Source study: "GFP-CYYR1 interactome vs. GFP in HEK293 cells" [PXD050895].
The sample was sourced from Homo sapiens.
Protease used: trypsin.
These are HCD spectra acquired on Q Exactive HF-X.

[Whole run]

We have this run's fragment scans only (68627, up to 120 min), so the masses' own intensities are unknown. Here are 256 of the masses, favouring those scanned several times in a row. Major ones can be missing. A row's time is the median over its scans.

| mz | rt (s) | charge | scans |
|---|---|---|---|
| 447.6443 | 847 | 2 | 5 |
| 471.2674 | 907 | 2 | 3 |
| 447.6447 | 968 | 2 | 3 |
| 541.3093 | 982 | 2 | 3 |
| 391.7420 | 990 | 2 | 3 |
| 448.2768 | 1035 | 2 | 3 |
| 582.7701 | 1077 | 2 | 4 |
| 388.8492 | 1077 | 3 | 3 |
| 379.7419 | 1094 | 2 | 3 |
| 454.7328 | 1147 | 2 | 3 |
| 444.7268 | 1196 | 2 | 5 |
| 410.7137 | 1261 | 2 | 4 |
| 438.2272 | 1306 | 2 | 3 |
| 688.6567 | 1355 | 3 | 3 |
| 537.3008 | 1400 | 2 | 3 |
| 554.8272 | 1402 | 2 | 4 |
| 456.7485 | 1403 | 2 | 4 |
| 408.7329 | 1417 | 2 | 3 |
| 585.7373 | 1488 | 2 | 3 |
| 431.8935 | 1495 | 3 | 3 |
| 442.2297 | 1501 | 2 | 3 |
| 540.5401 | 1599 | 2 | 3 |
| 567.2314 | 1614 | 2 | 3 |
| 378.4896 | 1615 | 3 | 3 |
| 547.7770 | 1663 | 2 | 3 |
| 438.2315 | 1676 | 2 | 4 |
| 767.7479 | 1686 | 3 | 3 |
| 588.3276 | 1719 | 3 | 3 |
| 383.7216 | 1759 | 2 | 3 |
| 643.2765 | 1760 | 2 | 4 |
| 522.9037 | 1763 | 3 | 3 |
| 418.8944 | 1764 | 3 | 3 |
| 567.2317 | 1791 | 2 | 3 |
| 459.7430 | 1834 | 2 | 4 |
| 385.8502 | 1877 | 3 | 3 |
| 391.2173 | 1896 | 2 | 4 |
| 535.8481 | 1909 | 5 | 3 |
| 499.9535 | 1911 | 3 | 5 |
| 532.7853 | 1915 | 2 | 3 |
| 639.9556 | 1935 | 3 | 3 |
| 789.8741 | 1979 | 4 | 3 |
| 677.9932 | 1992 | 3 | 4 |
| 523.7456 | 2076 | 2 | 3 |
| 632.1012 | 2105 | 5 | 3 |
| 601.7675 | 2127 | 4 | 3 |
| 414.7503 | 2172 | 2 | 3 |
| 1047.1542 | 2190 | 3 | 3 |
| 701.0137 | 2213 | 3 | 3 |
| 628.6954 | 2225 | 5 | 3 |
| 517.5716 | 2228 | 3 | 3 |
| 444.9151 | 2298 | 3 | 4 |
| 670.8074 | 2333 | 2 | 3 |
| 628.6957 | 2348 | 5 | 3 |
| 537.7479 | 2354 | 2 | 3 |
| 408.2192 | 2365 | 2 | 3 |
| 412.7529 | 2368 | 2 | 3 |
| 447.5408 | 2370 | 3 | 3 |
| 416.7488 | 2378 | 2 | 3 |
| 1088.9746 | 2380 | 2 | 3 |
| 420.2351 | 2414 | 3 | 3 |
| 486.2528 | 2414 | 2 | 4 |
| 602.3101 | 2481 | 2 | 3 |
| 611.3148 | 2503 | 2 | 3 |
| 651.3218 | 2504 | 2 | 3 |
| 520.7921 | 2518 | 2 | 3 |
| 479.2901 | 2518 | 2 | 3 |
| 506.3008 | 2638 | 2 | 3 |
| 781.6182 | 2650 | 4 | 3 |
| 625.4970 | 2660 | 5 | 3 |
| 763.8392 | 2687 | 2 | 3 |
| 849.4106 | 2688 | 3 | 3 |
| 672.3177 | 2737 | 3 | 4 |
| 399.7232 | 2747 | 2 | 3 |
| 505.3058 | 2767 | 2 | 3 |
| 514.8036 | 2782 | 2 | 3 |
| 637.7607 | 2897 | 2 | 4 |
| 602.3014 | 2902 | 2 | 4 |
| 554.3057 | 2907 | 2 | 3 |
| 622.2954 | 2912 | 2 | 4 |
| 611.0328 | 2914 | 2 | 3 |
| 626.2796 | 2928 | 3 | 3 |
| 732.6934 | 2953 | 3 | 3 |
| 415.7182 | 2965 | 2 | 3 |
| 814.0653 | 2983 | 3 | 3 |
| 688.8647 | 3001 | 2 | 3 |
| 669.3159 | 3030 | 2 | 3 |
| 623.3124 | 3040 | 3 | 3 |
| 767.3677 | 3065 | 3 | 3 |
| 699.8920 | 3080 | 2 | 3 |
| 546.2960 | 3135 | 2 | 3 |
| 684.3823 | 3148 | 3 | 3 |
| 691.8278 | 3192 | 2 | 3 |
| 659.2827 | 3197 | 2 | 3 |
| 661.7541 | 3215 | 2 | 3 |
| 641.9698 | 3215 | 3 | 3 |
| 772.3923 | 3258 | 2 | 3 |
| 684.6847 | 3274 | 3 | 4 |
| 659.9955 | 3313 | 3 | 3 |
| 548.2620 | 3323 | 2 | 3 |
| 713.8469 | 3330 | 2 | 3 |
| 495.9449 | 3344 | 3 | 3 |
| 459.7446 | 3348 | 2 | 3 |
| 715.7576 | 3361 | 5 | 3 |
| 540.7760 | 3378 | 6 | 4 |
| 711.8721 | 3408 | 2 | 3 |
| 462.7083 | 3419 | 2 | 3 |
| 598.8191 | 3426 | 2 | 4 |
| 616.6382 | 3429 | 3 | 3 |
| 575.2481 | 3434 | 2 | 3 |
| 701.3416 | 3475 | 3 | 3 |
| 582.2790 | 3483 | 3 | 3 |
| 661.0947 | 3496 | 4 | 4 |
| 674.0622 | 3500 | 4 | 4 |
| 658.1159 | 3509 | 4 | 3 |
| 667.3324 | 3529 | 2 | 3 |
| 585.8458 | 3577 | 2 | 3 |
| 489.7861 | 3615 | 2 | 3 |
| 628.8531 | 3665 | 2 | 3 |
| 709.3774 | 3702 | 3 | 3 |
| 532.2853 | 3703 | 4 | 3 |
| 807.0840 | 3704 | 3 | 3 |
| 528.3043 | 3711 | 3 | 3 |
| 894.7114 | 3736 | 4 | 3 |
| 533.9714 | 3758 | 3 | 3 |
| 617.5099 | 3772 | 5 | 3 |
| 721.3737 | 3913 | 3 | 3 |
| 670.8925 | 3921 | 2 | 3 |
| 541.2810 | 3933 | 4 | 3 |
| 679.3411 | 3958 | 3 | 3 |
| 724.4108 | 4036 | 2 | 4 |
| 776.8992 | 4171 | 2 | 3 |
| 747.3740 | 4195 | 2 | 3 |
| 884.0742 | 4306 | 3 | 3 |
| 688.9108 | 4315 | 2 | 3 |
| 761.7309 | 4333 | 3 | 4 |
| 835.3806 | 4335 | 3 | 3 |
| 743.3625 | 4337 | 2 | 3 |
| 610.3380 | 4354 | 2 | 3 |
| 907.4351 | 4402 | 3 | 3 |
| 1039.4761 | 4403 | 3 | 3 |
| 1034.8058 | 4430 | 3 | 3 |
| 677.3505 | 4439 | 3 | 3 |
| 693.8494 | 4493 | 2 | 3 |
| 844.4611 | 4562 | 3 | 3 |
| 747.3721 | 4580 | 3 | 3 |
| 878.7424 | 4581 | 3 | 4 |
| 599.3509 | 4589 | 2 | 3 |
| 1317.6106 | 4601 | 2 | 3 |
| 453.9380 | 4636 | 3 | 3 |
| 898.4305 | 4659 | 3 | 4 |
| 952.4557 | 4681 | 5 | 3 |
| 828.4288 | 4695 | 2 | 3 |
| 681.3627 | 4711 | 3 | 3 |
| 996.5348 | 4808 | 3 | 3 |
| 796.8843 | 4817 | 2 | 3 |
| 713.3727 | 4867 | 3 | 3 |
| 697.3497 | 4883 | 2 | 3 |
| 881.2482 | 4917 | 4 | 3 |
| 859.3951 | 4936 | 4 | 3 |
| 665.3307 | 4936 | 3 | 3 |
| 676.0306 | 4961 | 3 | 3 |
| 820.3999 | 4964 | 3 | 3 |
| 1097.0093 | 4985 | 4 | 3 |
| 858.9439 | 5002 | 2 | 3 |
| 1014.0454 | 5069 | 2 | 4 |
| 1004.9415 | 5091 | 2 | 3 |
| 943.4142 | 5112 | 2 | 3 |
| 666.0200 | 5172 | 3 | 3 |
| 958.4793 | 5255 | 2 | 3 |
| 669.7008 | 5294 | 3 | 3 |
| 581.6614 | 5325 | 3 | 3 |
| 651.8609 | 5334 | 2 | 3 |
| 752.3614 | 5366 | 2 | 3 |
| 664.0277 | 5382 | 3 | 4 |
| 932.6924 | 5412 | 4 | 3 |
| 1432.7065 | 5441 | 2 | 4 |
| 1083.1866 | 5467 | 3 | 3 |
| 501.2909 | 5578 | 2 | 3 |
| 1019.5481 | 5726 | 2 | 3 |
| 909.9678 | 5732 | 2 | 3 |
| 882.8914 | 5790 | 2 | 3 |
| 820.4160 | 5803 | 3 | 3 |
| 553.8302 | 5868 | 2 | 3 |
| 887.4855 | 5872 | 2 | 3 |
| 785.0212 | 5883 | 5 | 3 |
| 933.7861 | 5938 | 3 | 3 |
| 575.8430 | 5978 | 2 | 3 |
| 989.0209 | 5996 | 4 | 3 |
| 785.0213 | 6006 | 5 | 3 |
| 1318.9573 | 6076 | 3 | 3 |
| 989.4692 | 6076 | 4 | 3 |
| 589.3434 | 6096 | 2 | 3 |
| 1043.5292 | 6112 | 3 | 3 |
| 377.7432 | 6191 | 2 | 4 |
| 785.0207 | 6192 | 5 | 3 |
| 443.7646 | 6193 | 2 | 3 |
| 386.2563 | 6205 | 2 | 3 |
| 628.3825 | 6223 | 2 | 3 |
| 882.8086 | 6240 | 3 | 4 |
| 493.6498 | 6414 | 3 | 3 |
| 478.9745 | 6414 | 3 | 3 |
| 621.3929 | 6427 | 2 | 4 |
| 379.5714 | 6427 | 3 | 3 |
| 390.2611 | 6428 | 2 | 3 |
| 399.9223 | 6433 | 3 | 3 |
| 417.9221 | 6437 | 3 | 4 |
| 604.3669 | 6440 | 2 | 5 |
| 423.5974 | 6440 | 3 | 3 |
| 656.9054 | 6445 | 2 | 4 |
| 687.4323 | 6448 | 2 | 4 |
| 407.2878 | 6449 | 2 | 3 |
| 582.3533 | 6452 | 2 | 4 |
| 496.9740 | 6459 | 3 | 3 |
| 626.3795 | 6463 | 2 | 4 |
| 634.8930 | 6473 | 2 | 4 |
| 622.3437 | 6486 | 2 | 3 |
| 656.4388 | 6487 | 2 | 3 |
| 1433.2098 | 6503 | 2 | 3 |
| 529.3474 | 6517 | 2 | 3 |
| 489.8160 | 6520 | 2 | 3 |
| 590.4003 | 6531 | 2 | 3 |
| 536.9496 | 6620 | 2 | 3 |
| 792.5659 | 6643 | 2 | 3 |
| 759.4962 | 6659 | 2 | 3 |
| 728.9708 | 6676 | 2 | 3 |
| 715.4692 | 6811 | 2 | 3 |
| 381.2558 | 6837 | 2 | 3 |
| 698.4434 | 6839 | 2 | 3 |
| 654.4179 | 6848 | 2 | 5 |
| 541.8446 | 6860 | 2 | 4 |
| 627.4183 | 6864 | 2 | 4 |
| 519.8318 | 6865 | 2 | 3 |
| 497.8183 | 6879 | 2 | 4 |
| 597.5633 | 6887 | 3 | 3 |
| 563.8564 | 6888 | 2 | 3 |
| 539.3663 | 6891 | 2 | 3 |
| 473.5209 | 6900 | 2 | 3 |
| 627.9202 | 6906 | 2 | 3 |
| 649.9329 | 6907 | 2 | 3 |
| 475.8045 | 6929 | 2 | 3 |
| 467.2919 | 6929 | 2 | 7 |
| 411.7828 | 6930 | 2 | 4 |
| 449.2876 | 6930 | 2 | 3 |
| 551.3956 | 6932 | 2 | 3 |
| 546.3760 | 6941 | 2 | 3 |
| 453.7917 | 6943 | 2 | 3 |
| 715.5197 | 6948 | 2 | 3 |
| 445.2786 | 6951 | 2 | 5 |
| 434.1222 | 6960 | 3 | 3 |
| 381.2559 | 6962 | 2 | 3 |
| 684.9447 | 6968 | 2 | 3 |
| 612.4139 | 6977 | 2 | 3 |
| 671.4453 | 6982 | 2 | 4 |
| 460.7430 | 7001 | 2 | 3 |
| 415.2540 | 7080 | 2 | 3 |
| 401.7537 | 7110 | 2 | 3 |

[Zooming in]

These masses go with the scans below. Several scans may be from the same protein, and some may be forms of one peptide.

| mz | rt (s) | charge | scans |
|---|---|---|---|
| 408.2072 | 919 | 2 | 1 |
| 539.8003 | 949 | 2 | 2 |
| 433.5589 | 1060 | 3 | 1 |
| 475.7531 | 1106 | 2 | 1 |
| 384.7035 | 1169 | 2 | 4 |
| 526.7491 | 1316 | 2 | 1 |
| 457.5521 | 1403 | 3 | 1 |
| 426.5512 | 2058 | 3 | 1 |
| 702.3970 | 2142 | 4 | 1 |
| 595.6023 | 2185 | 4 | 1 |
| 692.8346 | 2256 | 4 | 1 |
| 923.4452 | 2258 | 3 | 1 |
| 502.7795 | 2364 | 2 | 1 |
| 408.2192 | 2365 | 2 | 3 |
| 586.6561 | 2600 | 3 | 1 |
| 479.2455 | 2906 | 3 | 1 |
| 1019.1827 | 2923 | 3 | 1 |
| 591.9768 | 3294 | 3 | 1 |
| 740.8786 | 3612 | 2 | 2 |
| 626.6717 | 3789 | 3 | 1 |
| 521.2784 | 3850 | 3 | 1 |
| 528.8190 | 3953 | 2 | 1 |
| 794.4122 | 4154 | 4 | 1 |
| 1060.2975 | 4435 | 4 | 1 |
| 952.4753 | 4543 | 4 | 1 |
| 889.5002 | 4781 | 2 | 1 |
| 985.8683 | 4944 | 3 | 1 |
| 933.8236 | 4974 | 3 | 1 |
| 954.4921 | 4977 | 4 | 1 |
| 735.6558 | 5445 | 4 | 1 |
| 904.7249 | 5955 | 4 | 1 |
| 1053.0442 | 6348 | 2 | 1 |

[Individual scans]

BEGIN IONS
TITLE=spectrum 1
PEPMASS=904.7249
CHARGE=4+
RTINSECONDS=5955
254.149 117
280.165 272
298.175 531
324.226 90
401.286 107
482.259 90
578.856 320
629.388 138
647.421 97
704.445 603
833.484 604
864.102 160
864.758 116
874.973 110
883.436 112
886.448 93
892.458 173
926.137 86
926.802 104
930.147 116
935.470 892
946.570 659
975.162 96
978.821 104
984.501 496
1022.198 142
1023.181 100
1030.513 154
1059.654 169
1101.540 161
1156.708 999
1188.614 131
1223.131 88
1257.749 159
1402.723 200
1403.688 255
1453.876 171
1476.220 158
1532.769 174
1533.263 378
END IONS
Possible identities:
1. YLQGVPEGVRDLPPGVALPLESNLAFMNGVSFTK | 60%
2. something else | 40%
From: Iron-sulfur cluster assembly factor IBA57, mitochondrial (IBA57, Q5T440), if the peptide is right
Labelled peaks:
482.26	y4
874.97	b17++
883.44	y8
1030.51	y9
1101.54	y10

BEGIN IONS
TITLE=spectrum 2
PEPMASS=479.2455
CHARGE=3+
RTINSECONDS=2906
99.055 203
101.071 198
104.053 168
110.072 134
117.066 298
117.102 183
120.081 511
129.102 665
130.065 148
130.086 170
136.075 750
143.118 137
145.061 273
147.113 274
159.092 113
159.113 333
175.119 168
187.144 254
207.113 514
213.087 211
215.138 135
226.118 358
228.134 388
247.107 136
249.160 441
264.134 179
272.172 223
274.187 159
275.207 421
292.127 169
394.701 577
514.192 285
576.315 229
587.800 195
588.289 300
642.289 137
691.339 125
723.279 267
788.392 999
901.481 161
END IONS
Possible identities: unknown

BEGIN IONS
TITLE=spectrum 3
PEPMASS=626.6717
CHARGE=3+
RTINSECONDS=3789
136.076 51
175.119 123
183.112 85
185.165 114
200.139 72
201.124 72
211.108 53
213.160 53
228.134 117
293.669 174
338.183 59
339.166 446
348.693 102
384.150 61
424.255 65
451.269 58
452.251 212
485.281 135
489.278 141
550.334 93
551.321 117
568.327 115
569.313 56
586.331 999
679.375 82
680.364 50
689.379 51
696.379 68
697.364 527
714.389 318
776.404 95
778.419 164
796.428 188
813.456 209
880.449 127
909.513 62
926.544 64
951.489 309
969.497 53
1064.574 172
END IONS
Possible identities:
1. DIKPDNILLDRCGHIR | 90%
From: Myotonin-protein kinase (DMPK, Q09013)
Labelled peaks:
175.12	y1
201.12	a2
211.11	b2-H2O
569.31	b10++
778.42	b7-H2O
796.43	b7
909.51	b8
951.49	y8-H2O
969.50	y8
1064.57	y9-H2O

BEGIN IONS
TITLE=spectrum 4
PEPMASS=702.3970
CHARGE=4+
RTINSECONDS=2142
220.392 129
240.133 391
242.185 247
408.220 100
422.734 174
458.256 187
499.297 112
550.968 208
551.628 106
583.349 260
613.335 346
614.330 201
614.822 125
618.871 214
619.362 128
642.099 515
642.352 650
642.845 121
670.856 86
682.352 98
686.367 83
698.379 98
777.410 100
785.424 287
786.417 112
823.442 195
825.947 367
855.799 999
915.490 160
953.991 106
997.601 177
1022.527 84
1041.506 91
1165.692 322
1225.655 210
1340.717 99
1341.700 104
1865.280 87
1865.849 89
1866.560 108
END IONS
Possible identities:
1. LKPPTLIHGQAPSAGLPSQKPKEQQR | 90%
From: Ran-binding protein 3 (RANBP3, Q9H6Z4)
Labelled peaks:
242.19	b2
550.97	y15+++
613.34	y10++
618.87	b12-NH3++
642.10	y24++++
642.35	y24++++ M+1
698.38	y12++
777.41	y14++
785.42	y6
823.44	y23+++
825.95	y15++
855.80	y24+++
953.99	y18++
1022.53	y19++
1225.66	y10

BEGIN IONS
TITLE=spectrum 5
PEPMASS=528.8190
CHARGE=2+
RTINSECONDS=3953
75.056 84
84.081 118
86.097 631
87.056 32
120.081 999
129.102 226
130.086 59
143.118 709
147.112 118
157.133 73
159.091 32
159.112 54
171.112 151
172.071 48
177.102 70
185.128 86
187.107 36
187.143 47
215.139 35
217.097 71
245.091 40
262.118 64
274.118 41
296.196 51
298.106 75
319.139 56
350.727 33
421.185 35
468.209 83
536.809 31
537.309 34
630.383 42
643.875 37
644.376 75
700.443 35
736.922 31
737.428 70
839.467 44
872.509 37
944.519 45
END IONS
Possible identities:
1. ALIEWIRR | 75%
2. something else | 25%
From: Carboxypeptidase D (CPD, O75976), if the peptide is right
Labelled peaks:
86.10	imm. L/I
157.13	a2
159.09	imm. W
185.13	b2
630.38	y4
872.51	y6

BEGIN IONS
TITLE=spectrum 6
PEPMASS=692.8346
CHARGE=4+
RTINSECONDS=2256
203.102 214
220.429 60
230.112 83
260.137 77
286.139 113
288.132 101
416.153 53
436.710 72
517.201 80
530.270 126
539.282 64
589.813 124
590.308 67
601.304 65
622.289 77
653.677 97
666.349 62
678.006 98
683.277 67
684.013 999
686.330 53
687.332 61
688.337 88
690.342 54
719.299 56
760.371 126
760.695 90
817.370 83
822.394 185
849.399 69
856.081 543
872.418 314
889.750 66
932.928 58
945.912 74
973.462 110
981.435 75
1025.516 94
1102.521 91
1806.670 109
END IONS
Possible identities:
1. TTTWNDPRVPSEGPKETPSSANGPSR | 90%
From: BAG family molecular chaperone regulator 3 (BAG3, O95817)
Labelled peaks:
203.10	b2
260.14	int. TW-CO
286.14	b3-H2O
288.13	int. TW
416.15	int. WND
436.71	y9++
517.20	int. TWND
530.27	y5
601.30	y6
684.01	y20+++
688.34	y7
719.30	b6
760.37	y22+++
822.39	y23+++
849.40	y17++
856.08	y24+++
872.42	y9
889.75	y25+++
973.46	y10
1025.52	y20++
1102.52	y11

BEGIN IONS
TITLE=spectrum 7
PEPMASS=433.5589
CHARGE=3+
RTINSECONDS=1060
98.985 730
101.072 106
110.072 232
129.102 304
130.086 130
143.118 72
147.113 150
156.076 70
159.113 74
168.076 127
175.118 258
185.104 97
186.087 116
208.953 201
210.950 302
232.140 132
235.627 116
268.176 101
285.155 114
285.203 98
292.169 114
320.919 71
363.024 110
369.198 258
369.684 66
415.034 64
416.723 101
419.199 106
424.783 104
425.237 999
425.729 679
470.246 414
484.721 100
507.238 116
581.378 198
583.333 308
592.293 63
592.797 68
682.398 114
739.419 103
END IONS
Possible identities:
1. GGQTREHAMLAK | 90%
From: Eukaryotic peptide chain release factor GTP-binding subunit ERF3A (GSPT1, P15170) (or a close relative)
Labelled peaks:
101.07	imm. Q
110.07	imm. H
129.10	y1-H2O
130.09	y1-NH3
147.11	y1
419.20	b8++
484.72	b9++
Likely also present: QGVLTHGR, 2+, precursor 434.24. Ions: y1 175.12, b2 186.09, y2 232.14, b3 285.16, y3 369.20, y4 470.25, y5 583.33, y6 682.40, y7 739.42

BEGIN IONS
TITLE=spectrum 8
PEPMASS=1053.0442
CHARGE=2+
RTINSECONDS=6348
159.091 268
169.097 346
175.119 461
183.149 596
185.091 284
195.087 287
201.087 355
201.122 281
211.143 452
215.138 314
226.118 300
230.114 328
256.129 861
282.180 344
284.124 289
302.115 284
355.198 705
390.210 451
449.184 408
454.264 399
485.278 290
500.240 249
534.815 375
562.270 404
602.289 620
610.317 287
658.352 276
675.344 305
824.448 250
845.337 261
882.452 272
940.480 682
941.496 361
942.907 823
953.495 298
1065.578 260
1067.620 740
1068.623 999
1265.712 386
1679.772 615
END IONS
Possible identities:
1. EAVSSAFFSLLQTLSTQFK picked at isotope +1 | 35%
2. EAVSSAFFSLLQ[+0.9840]TLSTQFK | 15%
3. something else | 50%
The extra dalton could be deamidation or an isotope peak.
From: Myb-binding protein 1A (MYBBP1A, Q9BQG0), if the peptide is right
Labelled peaks (first sequence):
201.09	b2
610.32	y5
824.45	y7
1265.71	y11

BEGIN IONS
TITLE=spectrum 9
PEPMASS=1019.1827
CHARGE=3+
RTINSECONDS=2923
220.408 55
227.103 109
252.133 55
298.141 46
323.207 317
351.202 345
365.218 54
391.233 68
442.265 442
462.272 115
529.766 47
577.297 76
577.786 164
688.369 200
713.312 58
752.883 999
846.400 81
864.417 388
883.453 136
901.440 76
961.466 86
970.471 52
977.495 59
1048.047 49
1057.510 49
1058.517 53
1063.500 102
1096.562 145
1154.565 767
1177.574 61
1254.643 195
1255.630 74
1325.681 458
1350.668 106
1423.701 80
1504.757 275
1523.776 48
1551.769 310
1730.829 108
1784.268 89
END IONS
Possible identities:
1. KYGGSVGSQPPPVAPEPGPVPSSPSQEPPTK | 90%
From: UBX domain-containing protein 1 (UBXN1, Q04323)
Labelled peaks:
227.10	int. PE
252.13	int. PGP
351.20	int. PGPV
365.22	int. PPVA
391.23	int. PPPV
442.27	y4
462.27	int. PPPVA
529.77	b11++
577.30	int. PEPGPV
577.79	y11++
752.88	y15++
846.40	b9-H2O
864.42	b9
883.45	y8
901.44	y18++
961.47	b10
970.47	y9
1048.05	y21++
1057.51	y10
1058.52	b11
1096.56	y22++
1154.57	y11
1254.64	b13
1325.68	b14
1350.67	y13
1504.76	y15
1523.78	a16
1551.77	b16
1730.83	y17

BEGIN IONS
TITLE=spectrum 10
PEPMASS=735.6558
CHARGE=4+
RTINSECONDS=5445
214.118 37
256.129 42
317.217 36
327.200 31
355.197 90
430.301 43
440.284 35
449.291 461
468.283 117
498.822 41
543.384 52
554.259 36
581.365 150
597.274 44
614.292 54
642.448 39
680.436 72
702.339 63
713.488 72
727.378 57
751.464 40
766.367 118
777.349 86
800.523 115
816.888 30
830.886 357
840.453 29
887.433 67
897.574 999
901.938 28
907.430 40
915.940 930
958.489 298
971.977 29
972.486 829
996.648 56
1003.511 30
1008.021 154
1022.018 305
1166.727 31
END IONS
Possible identities:
1. RAFSEADMERPLQELGLVPSAVLIVAK | 99%
From: UBX domain-containing protein 1 (UBXN1, Q04323)
Labelled peaks:
256.13	int. PSA
317.22	y3
355.20	int. VPSA
430.30	y4
440.28	y9-H2O++
449.29	y9++
468.28	int. PSAVL
498.82	y10++
543.38	y5
554.26	b14+++
581.37	int. PSAVLI
597.27	b10++
642.45	y6
702.34	b12++
713.49	y7
766.37	b13++
777.35	b7
800.52	y8
830.89	b14++
887.43	b15++
897.57	y9
907.43	b16-NH3++
915.94	b16++
972.49	b17++
996.65	y10
1022.02	b18++

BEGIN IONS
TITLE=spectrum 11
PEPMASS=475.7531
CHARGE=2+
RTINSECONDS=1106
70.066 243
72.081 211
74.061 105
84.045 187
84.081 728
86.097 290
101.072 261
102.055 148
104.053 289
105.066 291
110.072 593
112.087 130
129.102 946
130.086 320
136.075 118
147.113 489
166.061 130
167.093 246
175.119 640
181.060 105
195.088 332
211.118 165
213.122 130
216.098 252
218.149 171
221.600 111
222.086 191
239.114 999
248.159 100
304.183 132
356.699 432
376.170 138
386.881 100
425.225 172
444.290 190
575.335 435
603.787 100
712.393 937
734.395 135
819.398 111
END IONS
Possible identities:
1. THHMGVIR | 99%
From: Iron-sulfur cluster assembly factor IBA57, mitochondrial (IBA57, Q5T440)
Labelled peaks:
72.08	imm. V
74.06	a1
86.10	imm. L/I
104.05	imm. M
110.07	imm. H
112.09	imm. R-NH3
175.12	y1
211.12	a2
239.11	b2
356.70	y6++
376.17	b3
425.23	y7++
444.29	y4
575.34	y5
712.39	y6

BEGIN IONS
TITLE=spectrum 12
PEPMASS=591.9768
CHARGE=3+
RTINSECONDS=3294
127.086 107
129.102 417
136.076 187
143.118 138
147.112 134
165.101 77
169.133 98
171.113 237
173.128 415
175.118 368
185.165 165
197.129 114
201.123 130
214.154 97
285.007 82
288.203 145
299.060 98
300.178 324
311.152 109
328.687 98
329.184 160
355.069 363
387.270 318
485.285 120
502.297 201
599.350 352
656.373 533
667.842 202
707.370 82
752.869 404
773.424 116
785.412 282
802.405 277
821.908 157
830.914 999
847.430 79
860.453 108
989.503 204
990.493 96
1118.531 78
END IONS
Possible identities:
1. LGVFRAESEEGPDVLR | 99%
From: Protein transport protein Sec23B (SEC23B, Q15437)
Labelled peaks:
143.12	a2
171.11	b2
175.12	y1
288.20	y2
300.18	y5++
328.69	y6++
387.27	y3
502.30	y4
599.35	y5
656.37	y6
752.87	y13++
773.42	b7
785.41	y7
802.41	y14++
821.91	y15-H2O++
830.91	y15++
860.45	b8
989.50	b9
1118.53	b10

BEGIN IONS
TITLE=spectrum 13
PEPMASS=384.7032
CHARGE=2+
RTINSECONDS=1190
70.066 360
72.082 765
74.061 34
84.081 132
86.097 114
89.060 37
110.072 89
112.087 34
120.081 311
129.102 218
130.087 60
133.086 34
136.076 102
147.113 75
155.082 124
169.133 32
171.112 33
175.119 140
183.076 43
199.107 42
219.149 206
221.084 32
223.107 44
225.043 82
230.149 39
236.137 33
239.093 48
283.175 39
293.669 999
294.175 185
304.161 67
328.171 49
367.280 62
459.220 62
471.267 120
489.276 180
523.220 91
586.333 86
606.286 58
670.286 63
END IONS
Possible identities: no confident match

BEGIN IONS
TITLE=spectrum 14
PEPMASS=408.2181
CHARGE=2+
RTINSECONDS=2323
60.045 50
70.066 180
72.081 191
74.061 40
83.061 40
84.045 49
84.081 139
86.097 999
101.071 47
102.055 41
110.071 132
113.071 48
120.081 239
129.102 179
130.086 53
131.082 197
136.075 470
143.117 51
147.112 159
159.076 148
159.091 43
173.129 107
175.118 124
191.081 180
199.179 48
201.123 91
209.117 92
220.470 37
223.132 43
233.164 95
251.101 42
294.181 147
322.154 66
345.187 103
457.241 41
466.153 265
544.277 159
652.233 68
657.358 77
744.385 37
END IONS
Possible identities:
1. ASISYFK | 99%
From: SWI/SNF-related matrix-associated actin-dependent regulator of chromatin subfamily A containing DEAD/H box 1 (SMARCAD1, Q9H4L7)
Labelled peaks:
60.05	imm. S
84.08	imm. K-NH3
86.10	imm. L/I
120.08	imm. F
129.10	y1-H2O
130.09	y1-NH3
131.08	a2
136.08	imm. Y
147.11	y1
159.08	b2
173.13	int. SI-CO
201.12	int. SI
251.10	int. SY
294.18	y2
457.24	y3
544.28	y4
657.36	y5
744.39	y6

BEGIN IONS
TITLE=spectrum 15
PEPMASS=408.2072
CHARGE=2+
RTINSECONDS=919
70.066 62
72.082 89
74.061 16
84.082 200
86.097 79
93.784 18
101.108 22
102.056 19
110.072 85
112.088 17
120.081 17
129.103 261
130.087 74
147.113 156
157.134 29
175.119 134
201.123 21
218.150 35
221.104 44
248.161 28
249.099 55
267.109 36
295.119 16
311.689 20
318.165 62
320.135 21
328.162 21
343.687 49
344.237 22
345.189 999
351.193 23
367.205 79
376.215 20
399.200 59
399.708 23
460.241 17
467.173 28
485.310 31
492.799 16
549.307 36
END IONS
Possible identities:
1. EHAM[+15.9949]LAK | 99%
From: Eukaryotic peptide chain release factor GTP-binding subunit ERF3A (GSPT1, P15170) (or a close relative)
Labelled peaks:
84.08	imm. K-NH3
86.10	imm. L/I
101.11	imm. K
102.06	a1
110.07	imm. H
129.10	y1-H2O
130.09	y1-NH3
147.11	y1
201.12	y2-NH3
218.15	y2
249.10	b2-H2O
267.11	b2
311.69	y6-CH4SO++
320.14	b3-H2O
343.69	y6++
399.20	precursor-H2O++
467.17	b4-H2O
485.31	y5-CH4SO
549.31	y5

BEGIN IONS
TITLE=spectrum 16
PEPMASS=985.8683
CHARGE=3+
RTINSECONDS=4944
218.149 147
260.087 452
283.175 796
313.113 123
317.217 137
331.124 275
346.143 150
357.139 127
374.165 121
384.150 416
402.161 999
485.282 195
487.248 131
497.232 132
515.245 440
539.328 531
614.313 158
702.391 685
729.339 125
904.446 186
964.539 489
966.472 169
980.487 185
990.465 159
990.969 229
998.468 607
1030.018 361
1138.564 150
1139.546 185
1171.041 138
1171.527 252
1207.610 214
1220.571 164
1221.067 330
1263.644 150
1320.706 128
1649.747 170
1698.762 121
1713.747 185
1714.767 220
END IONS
Relative to scan 10, this peptide measures about 15.99 Da heavier. Shared peaks include scan 10's y3. Moved by the same mass, divided by the ion's charge: scan 10's b17++ to 980.49, b18++ to 1030.02.
Possible identities:
1. RAFSEADM[+15.9949]ERPLQELGLVPSAVLIVAK | 60%
2. something else | 40%
From: UBX domain-containing protein 1 (UBXN1, Q04323), if the peptide is right
Labelled peaks:
218.15	y2
317.22	y3
964.54	precursor-CH4SO+++
980.49	b17++
1030.02	b18++
1263.64	b23++
Likely also present: SGDAAIVDMVPGKPM[+15.9949]CVESFSDYPPLGR, 3+, precursor 985.46. Ions: b3 260.09, b4 331.12, b5 402.16, b6 515.25, y5 539.33, b7 614.31, y6 702.39, b8 729.34, y8 904.45, y15 1713.75

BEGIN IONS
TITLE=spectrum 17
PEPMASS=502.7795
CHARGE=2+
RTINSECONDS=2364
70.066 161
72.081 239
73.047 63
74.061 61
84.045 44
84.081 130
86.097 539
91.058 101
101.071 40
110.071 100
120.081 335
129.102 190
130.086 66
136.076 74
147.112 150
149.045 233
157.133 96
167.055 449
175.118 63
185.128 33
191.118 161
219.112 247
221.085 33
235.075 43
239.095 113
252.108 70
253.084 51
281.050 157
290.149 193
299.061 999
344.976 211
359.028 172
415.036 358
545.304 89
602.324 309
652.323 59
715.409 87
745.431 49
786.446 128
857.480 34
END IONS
Possible identities:
1. FAAIGPTTAR | 99%
From: Uroporphyrinogen-III synthase (Mgu, P10746)
Labelled peaks:
70.07	imm. P
74.06	imm. T
86.10	imm. L/I
120.08	imm. F
175.12	y1
191.12	a2
219.11	b2
290.15	b3
545.30	y5
602.32	y6
715.41	y7
786.45	y8
857.48	y9

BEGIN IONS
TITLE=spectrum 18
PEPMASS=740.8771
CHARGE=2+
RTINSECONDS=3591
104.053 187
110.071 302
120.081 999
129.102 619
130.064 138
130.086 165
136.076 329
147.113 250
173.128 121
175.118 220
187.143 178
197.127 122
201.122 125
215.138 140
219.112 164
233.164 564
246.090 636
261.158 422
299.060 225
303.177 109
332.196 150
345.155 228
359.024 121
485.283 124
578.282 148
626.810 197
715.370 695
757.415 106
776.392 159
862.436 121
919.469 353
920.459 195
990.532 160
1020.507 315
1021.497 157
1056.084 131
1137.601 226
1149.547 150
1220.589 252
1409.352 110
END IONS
Possible identities:
1. IFAETGFPVSEQR | 99%
From: Sacsin (SACS, Q9NZJ4)
Labelled peaks:
120.08	imm. F
175.12	y1
197.13	int. PV
219.11	int. FA
233.16	a2
261.16	b2
303.18	y2
332.20	b3
715.37	y6
862.44	y7
919.47	y8
1020.51	y9
1149.55	y10
1220.59	y11

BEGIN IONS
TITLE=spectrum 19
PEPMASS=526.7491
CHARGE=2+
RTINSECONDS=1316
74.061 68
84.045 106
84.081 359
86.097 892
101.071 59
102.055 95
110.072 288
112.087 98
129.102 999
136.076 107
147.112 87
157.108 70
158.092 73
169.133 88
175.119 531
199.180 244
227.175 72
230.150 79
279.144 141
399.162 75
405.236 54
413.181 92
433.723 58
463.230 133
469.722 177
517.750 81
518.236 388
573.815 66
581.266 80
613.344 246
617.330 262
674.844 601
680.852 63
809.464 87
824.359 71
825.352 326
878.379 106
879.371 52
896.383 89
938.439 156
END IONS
Possible identities:
1. RWEGGYER | 90%
From: General transcription factor IIH subunit 2-like protein (GTF2H2C, Q6P1K8) (or a close relative)
Labelled peaks:
84.05	imm. E-H2O
102.06	imm. E
112.09	imm. R-NH3
136.08	imm. Y
157.11	y1-H2O
158.09	y1-NH3
175.12	y1
517.75	precursor-H2O++
518.24	precursor-NH3++
581.27	y5
878.38	b7
879.37	y7-NH3
896.38	y7

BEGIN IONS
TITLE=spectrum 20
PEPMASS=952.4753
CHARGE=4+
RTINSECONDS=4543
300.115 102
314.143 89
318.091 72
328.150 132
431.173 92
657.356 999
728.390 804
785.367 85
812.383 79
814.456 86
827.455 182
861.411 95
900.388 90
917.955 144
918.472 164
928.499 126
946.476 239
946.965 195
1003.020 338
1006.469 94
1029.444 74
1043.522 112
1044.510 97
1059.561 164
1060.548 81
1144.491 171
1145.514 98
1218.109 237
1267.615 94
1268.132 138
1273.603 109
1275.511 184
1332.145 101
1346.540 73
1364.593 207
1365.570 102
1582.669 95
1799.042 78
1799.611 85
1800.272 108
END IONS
Possible identities:
1. GQQLVM[+15.9949]MPNKHNVEVLGILSDDVETDTVAPGENLK | 45%
2. GQQLVMM[+15.9949]PNKHNVEVLGILSDDVETDTVAPGENLK | 45%
The doubt is over which residue is modified.
From: Eukaryotic peptide chain release factor GTP-binding subunit ERF3A (GSPT1, P15170)
Labelled peaks (first sequence):
314.14	b3
318.09	int. SDD
431.17	int. LSDD
657.36	y6
728.39	y7
827.46	y8
861.41	b15++
917.96	b16++
928.50	y9
946.48	b17++
1003.02	b18++
1043.52	y10
1059.56	b19++
1218.11	b22++
1267.62	b23++
1273.60	y12
1332.15	b24++

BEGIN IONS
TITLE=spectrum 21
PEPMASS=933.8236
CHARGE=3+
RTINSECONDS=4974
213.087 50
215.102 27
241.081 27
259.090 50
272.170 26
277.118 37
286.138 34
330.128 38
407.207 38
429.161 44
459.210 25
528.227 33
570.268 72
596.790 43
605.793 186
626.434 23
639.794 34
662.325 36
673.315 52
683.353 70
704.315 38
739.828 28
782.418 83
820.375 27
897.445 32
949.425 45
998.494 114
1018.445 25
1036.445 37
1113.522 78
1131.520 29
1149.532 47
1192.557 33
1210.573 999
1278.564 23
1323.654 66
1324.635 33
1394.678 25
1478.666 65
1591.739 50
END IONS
Possible identities:
1. VDAYIQEHLLQISEEEEFLKLPR | 60%
2. something else | 40%
From: Influenza virus NS1A-binding protein (IVNS1ABP, Q9Y6Y0), if the peptide is right
Labelled peaks:
215.10	b2
272.17	y2
286.14	b3
626.43	y5
673.32	b6-NH3
Likely also present: GTKQEEFESIEEALPDTDVLYMTR, 3+, precursor 934.45. Ions: y3 407.21, y4 570.27, y5 683.35, y6 782.42, y7 897.45, b8 949.43, y8 998.49, y9 1113.52, y10 1210.57, y11 1323.65, b13 1478.67, b14 1591.74

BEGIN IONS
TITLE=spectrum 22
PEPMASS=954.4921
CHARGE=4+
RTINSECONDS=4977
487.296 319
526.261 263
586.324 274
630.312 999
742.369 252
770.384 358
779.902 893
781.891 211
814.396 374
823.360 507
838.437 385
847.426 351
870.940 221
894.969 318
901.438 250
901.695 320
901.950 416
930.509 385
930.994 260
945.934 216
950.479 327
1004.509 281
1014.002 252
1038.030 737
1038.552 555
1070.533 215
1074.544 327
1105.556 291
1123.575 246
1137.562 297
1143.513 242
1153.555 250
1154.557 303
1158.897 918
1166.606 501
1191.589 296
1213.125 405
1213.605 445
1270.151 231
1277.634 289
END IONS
Possible identities:
1. IVKPNGEKPDEFESGISQALLELEM[+15.9949]NSDLKAQLR | 90%
From: Small ribosomal subunit protein eS7 (RPS7, P62081)
Labelled peaks:
487.30	y4
526.26	int. PNGEK
742.37	b13++
781.89	y13++
814.40	b15++
838.44	y14++
870.94	b16++
894.97	y15++
1014.00	b19++
1038.03	y18++
1070.53	b20++
1158.90	y31+++
1166.61	y21++

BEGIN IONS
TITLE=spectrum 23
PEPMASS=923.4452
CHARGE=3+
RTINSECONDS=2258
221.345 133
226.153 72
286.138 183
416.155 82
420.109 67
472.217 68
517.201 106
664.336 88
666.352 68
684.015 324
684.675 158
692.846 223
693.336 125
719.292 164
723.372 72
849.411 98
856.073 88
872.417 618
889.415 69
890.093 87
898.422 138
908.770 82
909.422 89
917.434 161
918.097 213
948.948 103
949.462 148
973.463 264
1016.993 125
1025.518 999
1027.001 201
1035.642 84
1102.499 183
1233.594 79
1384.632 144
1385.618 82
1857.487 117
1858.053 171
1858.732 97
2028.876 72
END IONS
Same neutral mass as scan 6, in a different charge state and at about the same time. Shared peaks include that scan's b6, y9, y10, y11, y17++, y20++ and y24+++.
Possible identities:
1. TTTWNDPRVPSEGPKETPSSANGPSR | 90%
From: BAG family molecular chaperone regulator 3 (BAG3, O95817)
Labelled peaks:
226.15	int. PK
286.14	b3-H2O
416.16	int. WND
472.22	b4-H2O
517.20	int. TWND
664.34	y13++
666.35	int. PRVPSE
692.85	y14++
719.29	b6
849.41	y17++
856.07	y24+++
872.42	y9
889.42	b16-H2O++
898.42	b16++
917.43	precursor-H2O+++
948.95	b17++
973.46	y10
1016.99	y20-NH3++
1025.52	y20++
1102.50	y11
1384.63	b12

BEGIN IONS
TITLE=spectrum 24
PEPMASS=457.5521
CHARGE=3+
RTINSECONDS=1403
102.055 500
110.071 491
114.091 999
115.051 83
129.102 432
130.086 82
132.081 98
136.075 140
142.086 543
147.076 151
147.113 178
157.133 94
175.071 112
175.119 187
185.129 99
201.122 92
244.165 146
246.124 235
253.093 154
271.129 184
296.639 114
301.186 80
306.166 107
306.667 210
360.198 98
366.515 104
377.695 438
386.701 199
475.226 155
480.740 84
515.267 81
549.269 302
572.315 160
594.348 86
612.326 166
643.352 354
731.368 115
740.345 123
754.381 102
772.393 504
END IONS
Possible identities:
1. SWHDIEKDNAR | 99%
From: Protein transport protein Sec23B (SEC23B, Q15437)
Labelled peaks:
102.06	imm. E
110.07	imm. H
175.12	y1
246.12	a2
360.20	y3
366.52	y9+++
475.23	y4
480.74	y8++
549.27	y9++

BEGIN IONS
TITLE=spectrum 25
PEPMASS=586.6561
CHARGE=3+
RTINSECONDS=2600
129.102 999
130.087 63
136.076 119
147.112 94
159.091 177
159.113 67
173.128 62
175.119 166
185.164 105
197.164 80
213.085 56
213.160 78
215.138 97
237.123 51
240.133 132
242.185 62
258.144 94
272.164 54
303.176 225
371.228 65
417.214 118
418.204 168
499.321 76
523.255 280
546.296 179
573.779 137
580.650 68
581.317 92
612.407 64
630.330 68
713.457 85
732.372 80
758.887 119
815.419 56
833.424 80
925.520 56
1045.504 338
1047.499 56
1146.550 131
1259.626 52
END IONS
Possible identities:
1. KLGTVITPDTWKDGAR | 99%
From: Cysteine-rich PDZ-binding protein (CRIPT, Q9P021)
Labelled peaks:
159.09	imm. W
175.12	y1
185.16	int. VI-CO
213.09	int. PD
213.16	int. VI
215.14	int. IT
240.13	int. GTV-H2O
242.19	b2
258.14	int. GTV
303.18	y3
371.23	int. LGTV
417.21	y7++
418.20	y4
499.32	b5
523.26	y9++
546.30	y5
573.78	y10++
580.65	precursor-H2O+++
612.41	b6
630.33	y11++
713.46	b7
732.37	y6
758.89	y14++
815.42	y15++
833.42	y7
925.52	b9
1045.50	y9
1146.55	y10
1259.63	y11

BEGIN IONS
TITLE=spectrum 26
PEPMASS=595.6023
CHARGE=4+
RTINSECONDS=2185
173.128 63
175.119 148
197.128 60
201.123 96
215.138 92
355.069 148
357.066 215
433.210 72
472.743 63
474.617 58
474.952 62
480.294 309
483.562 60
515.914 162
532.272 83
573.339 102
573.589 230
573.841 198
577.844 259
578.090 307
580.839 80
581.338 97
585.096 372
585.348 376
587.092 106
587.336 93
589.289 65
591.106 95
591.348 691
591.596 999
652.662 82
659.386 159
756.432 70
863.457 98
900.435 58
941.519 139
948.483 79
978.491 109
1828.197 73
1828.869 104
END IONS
Possible identities: not identified

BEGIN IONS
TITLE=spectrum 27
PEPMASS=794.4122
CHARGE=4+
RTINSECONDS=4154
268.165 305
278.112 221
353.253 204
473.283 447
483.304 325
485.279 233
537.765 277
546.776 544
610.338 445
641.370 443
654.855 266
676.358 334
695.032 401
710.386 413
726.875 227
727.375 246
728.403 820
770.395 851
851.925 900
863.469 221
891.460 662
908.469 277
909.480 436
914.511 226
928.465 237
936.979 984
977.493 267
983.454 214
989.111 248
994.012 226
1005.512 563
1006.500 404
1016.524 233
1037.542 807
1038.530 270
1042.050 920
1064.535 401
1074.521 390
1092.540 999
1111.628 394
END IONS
Possible identities:
1. RQVVSASYNSPIGLYSTSNIQDALHGQLR | 99%
From: Isoform 2 of PDZ and LIM domain protein 3 (PDLIM3, Q53GG5-2) (or a close relative)
Labelled peaks:
268.17	int. PIG
278.11	int. YN
473.28	y4
483.30	b4
537.77	b10-H2O++
546.78	b10++
610.34	y5
641.37	b6
676.36	y12++
695.03	y19+++
710.39	b7-H2O
726.88	y13++
727.38	y13++ M+1
728.40	b7
770.40	y14++
851.93	y15++
863.47	a8
891.46	b8
908.47	y16++
909.48	y8
928.47	y17-NH3++
936.98	y17++
1005.51	b9
1037.54	y9
1042.05	y19++
1074.52	b10-H2O
1092.54	b10

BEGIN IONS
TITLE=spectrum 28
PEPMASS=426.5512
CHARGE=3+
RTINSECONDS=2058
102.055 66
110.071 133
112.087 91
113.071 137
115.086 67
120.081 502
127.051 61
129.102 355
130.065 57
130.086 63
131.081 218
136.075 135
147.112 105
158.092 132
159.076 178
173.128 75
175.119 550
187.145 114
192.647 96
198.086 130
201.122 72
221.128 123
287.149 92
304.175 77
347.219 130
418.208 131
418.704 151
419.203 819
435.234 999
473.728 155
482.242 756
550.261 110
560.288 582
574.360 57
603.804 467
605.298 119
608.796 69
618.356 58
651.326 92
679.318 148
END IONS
Possible identities:
1. ASGVPERYWGR | 90%
From: Tubulin--tyrosine ligase-like protein 12 (TTLL12, Q14166)
Labelled peaks:
102.06	imm. E
112.09	imm. R-NH3
131.08	a2
136.08	imm. Y
158.09	y1-NH3
159.08	b2
175.12	y1
198.09	b3-H2O
473.73	y7-NH3++
482.24	y7++
560.29	y9++
603.80	y10++

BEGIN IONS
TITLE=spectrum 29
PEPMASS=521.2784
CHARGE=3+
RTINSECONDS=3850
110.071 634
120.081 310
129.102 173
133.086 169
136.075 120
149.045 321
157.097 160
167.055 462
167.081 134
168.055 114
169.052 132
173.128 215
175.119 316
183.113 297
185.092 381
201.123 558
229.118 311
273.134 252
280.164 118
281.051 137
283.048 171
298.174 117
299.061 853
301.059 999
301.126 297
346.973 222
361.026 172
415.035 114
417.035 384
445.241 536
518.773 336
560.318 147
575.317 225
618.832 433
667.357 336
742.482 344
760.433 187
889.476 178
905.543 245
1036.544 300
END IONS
Possible identities:
1. LDPSIFESLQKER | 99%
From: RuvB-like 1 (RUVBL1, Q9Y265)
Labelled peaks:
120.08	imm. F
175.12	y1
201.12	a2
229.12	b2
298.17	a3
445.24	y7++
518.77	y8++
560.32	y4
575.32	y9++
618.83	y10++
667.36	y11++
760.43	y6
889.48	y7
1036.54	y8

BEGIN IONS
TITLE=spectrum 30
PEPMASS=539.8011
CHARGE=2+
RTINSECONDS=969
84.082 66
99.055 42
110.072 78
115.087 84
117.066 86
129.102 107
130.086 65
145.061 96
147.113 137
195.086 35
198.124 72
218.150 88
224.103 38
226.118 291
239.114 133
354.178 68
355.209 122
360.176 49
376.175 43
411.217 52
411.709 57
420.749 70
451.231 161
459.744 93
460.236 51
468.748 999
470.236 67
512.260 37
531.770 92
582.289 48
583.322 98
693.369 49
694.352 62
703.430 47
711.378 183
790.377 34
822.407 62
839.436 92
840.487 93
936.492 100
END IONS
Relative to scan 11, the neutral mass is about 128.10 Da heavier. Shared peaks include scan 11's b2 and b3. Moved by the same mass, divided by the ion's charge: that scan's y5 to 703.43 (y6 here), y6 to 840.49 (y7 here), y6++ to 420.75 (y7++ here).
Possible identities:
1. THHMGVIRK | 90%
From: Iron-sulfur cluster assembly factor IBA57, mitochondrial (IBA57, Q5T440)
Labelled peaks:
84.08	imm. K-NH3
110.07	imm. H
129.10	y1-H2O
130.09	y1-NH3
147.11	y1
239.11	b2
376.18	b3
420.75	y7++
703.43	y6
840.49	y7

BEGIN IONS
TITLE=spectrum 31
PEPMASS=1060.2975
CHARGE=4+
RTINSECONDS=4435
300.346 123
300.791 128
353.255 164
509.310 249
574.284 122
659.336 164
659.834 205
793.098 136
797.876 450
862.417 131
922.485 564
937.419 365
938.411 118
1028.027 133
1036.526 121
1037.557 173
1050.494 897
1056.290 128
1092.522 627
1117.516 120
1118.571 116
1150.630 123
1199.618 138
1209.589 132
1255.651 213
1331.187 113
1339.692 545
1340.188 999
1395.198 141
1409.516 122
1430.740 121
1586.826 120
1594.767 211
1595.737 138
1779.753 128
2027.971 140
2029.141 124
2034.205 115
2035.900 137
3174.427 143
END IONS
Possible identities:
1. NGPHSNSSGVLPLGLQPAPGLSKPLPSQVWQPSPDTWHPR picked at isotope +2 | 55%
2. something else | 45%
From: Centrosomal protein of 85 kDa (CEP85, Q6P2H3), if the peptide is right
Labelled peaks:
509.31	int. PLGLQ
574.28	b12++
659.34	b14++
659.83	b14++ M+1
937.42	b10
1050.49	b11
1092.52	y9
1255.65	y22++
1331.19	y24-NH3++
1339.69	y24++
1340.19	y24++ M+1
1395.20	y25-NH3++
1430.74	b15

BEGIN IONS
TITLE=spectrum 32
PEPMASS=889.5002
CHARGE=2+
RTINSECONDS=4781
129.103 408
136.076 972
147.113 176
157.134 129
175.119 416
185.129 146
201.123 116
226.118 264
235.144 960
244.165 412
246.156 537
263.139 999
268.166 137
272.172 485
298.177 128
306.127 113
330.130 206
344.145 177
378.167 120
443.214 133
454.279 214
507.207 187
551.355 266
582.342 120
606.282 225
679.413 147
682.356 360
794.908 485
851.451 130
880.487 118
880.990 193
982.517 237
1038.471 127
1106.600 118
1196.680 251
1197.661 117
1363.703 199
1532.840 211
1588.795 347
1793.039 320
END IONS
Possible identities:
1. [+42.0106]-AALRQPQVAELLAEAR | 90%
From: Galactokinase (GALK1, P51570)
Labelled peaks:
175.12	y1
246.16	y2
298.18	b3
454.28	b4
582.34	b5
880.49	precursor-H2O++
880.99	precursor-NH3++
1106.60	b10
1196.68	y11
1532.84	b14

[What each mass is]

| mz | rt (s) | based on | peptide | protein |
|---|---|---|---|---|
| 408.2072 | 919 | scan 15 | EHAM[+15.9949]LAK | GSPT1 (or a close relative) |
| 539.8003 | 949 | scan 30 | THHMGVIRK | IBA57 |
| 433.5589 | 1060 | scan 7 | GGQTREHAMLAK | GSPT1 (or a close relative) |
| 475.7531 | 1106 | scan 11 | THHMGVIR | IBA57 |
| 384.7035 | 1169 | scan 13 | unassigned | - |
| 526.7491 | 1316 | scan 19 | RWEGGYER | GTF2H2C (or a close relative) |
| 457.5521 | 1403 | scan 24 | SWHDIEKDNAR | SEC23B |
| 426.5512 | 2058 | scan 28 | ASGVPERYWGR | TTLL12 |
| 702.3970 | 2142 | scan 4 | LKPPTLIHGQAPSAGLPSQKPKEQQR | RANBP3 |
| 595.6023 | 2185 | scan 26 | unassigned | - |
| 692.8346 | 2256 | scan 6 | TTTWNDPRVPSEGPKETPSSANGPSR | BAG3 |
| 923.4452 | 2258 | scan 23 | TTTWNDPRVPSEGPKETPSSANGPSR | BAG3 |
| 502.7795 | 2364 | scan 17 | FAAIGPTTAR | Mgu |
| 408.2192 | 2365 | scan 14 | ASISYFK | SMARCAD1 |
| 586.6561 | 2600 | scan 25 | KLGTVITPDTWKDGAR | CRIPT |
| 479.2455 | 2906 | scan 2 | unassigned | - |
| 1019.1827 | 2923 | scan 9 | KYGGSVGSQPPPVAPEPGPVPSSPSQEPPTK | UBXN1 |
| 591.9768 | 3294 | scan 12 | LGVFRAESEEGPDVLR | SEC23B |
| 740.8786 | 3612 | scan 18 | IFAETGFPVSEQR | SACS |
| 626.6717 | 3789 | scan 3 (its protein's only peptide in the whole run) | DIKPDNILLDRCGHIR | DMPK (rests on one peptide) |
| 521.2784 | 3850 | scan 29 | LDPSIFESLQKER | RUVBL1 |
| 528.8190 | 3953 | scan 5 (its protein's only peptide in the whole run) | ALIEWIRR (uncertain) | CPD, if the peptide is right (rests on one peptide) |
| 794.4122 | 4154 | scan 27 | RQVVSASYNSPIGLYSTSNIQDALHGQLR | PDLIM3 (or a close relative) |
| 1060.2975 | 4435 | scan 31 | NGPHSNSSGVLPLGLQPAPGLSKPLPSQVWQPSPDTWHPR picked at isotope +2 (uncertain) | CEP85, if the peptide is right |
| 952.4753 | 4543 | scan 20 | GQQLVM[+15.9949]MPNKHNVEVLGILSDDVETDTVAPGENLK (site uncertain) | GSPT1 |
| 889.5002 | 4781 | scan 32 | [+42.0106]-AALRQPQVAELLAEAR | GALK1 |
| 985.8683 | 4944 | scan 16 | RAFSEADM[+15.9949]ERPLQELGLVPSAVLIVAK (uncertain) | UBXN1, if the peptide is right |
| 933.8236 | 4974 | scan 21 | VDAYIQEHLLQISEEEEFLKLPR (uncertain) | IVNS1ABP, if the peptide is right |
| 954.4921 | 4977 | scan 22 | IVKPNGEKPDEFESGISQALLELEM[+15.9949]NSDLKAQLR | RPS7 |
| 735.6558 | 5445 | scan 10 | RAFSEADMERPLQELGLVPSAVLIVAK | UBXN1 |
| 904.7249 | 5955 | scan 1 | YLQGVPEGVRDLPPGVALPLESNLAFMNGVSFTK (uncertain) | IBA57, if the peptide is right |
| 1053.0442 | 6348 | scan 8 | EAVSSAFFSLLQTLSTQFK picked at isotope +1 (only a guess) | MYBBP1A, if the peptide is right |

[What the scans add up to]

- Scans 7, 15 and 20: 3 peptides of Eukaryotic peptide chain release factor GTP-binding subunit ERF3A (GSPT1, P15170). These scans cover residues 197-208 and 329-363 of its 499 residues. 2 of the peptides could also come from a close relative.
- Scans 9 and 10: 2 peptides of UBX domain-containing protein 1 (UBXN1, Q04323). These scans cover residues 178-208 and 267-293 of its 297 residues. Scan 16 may belong here too.
- Scans 11 and 30: 2 peptides of Iron-sulfur cluster assembly factor IBA57, mitochondrial (IBA57, Q5T440). These scans cover residues 269-277 of its 356 residues. Scan 1 may belong here too.
- Scans 12 and 24: 2 peptides of Protein transport protein Sec23B (SEC23B, Q15437). These scans cover residues 314-324 and 531-546 of its 767 residues.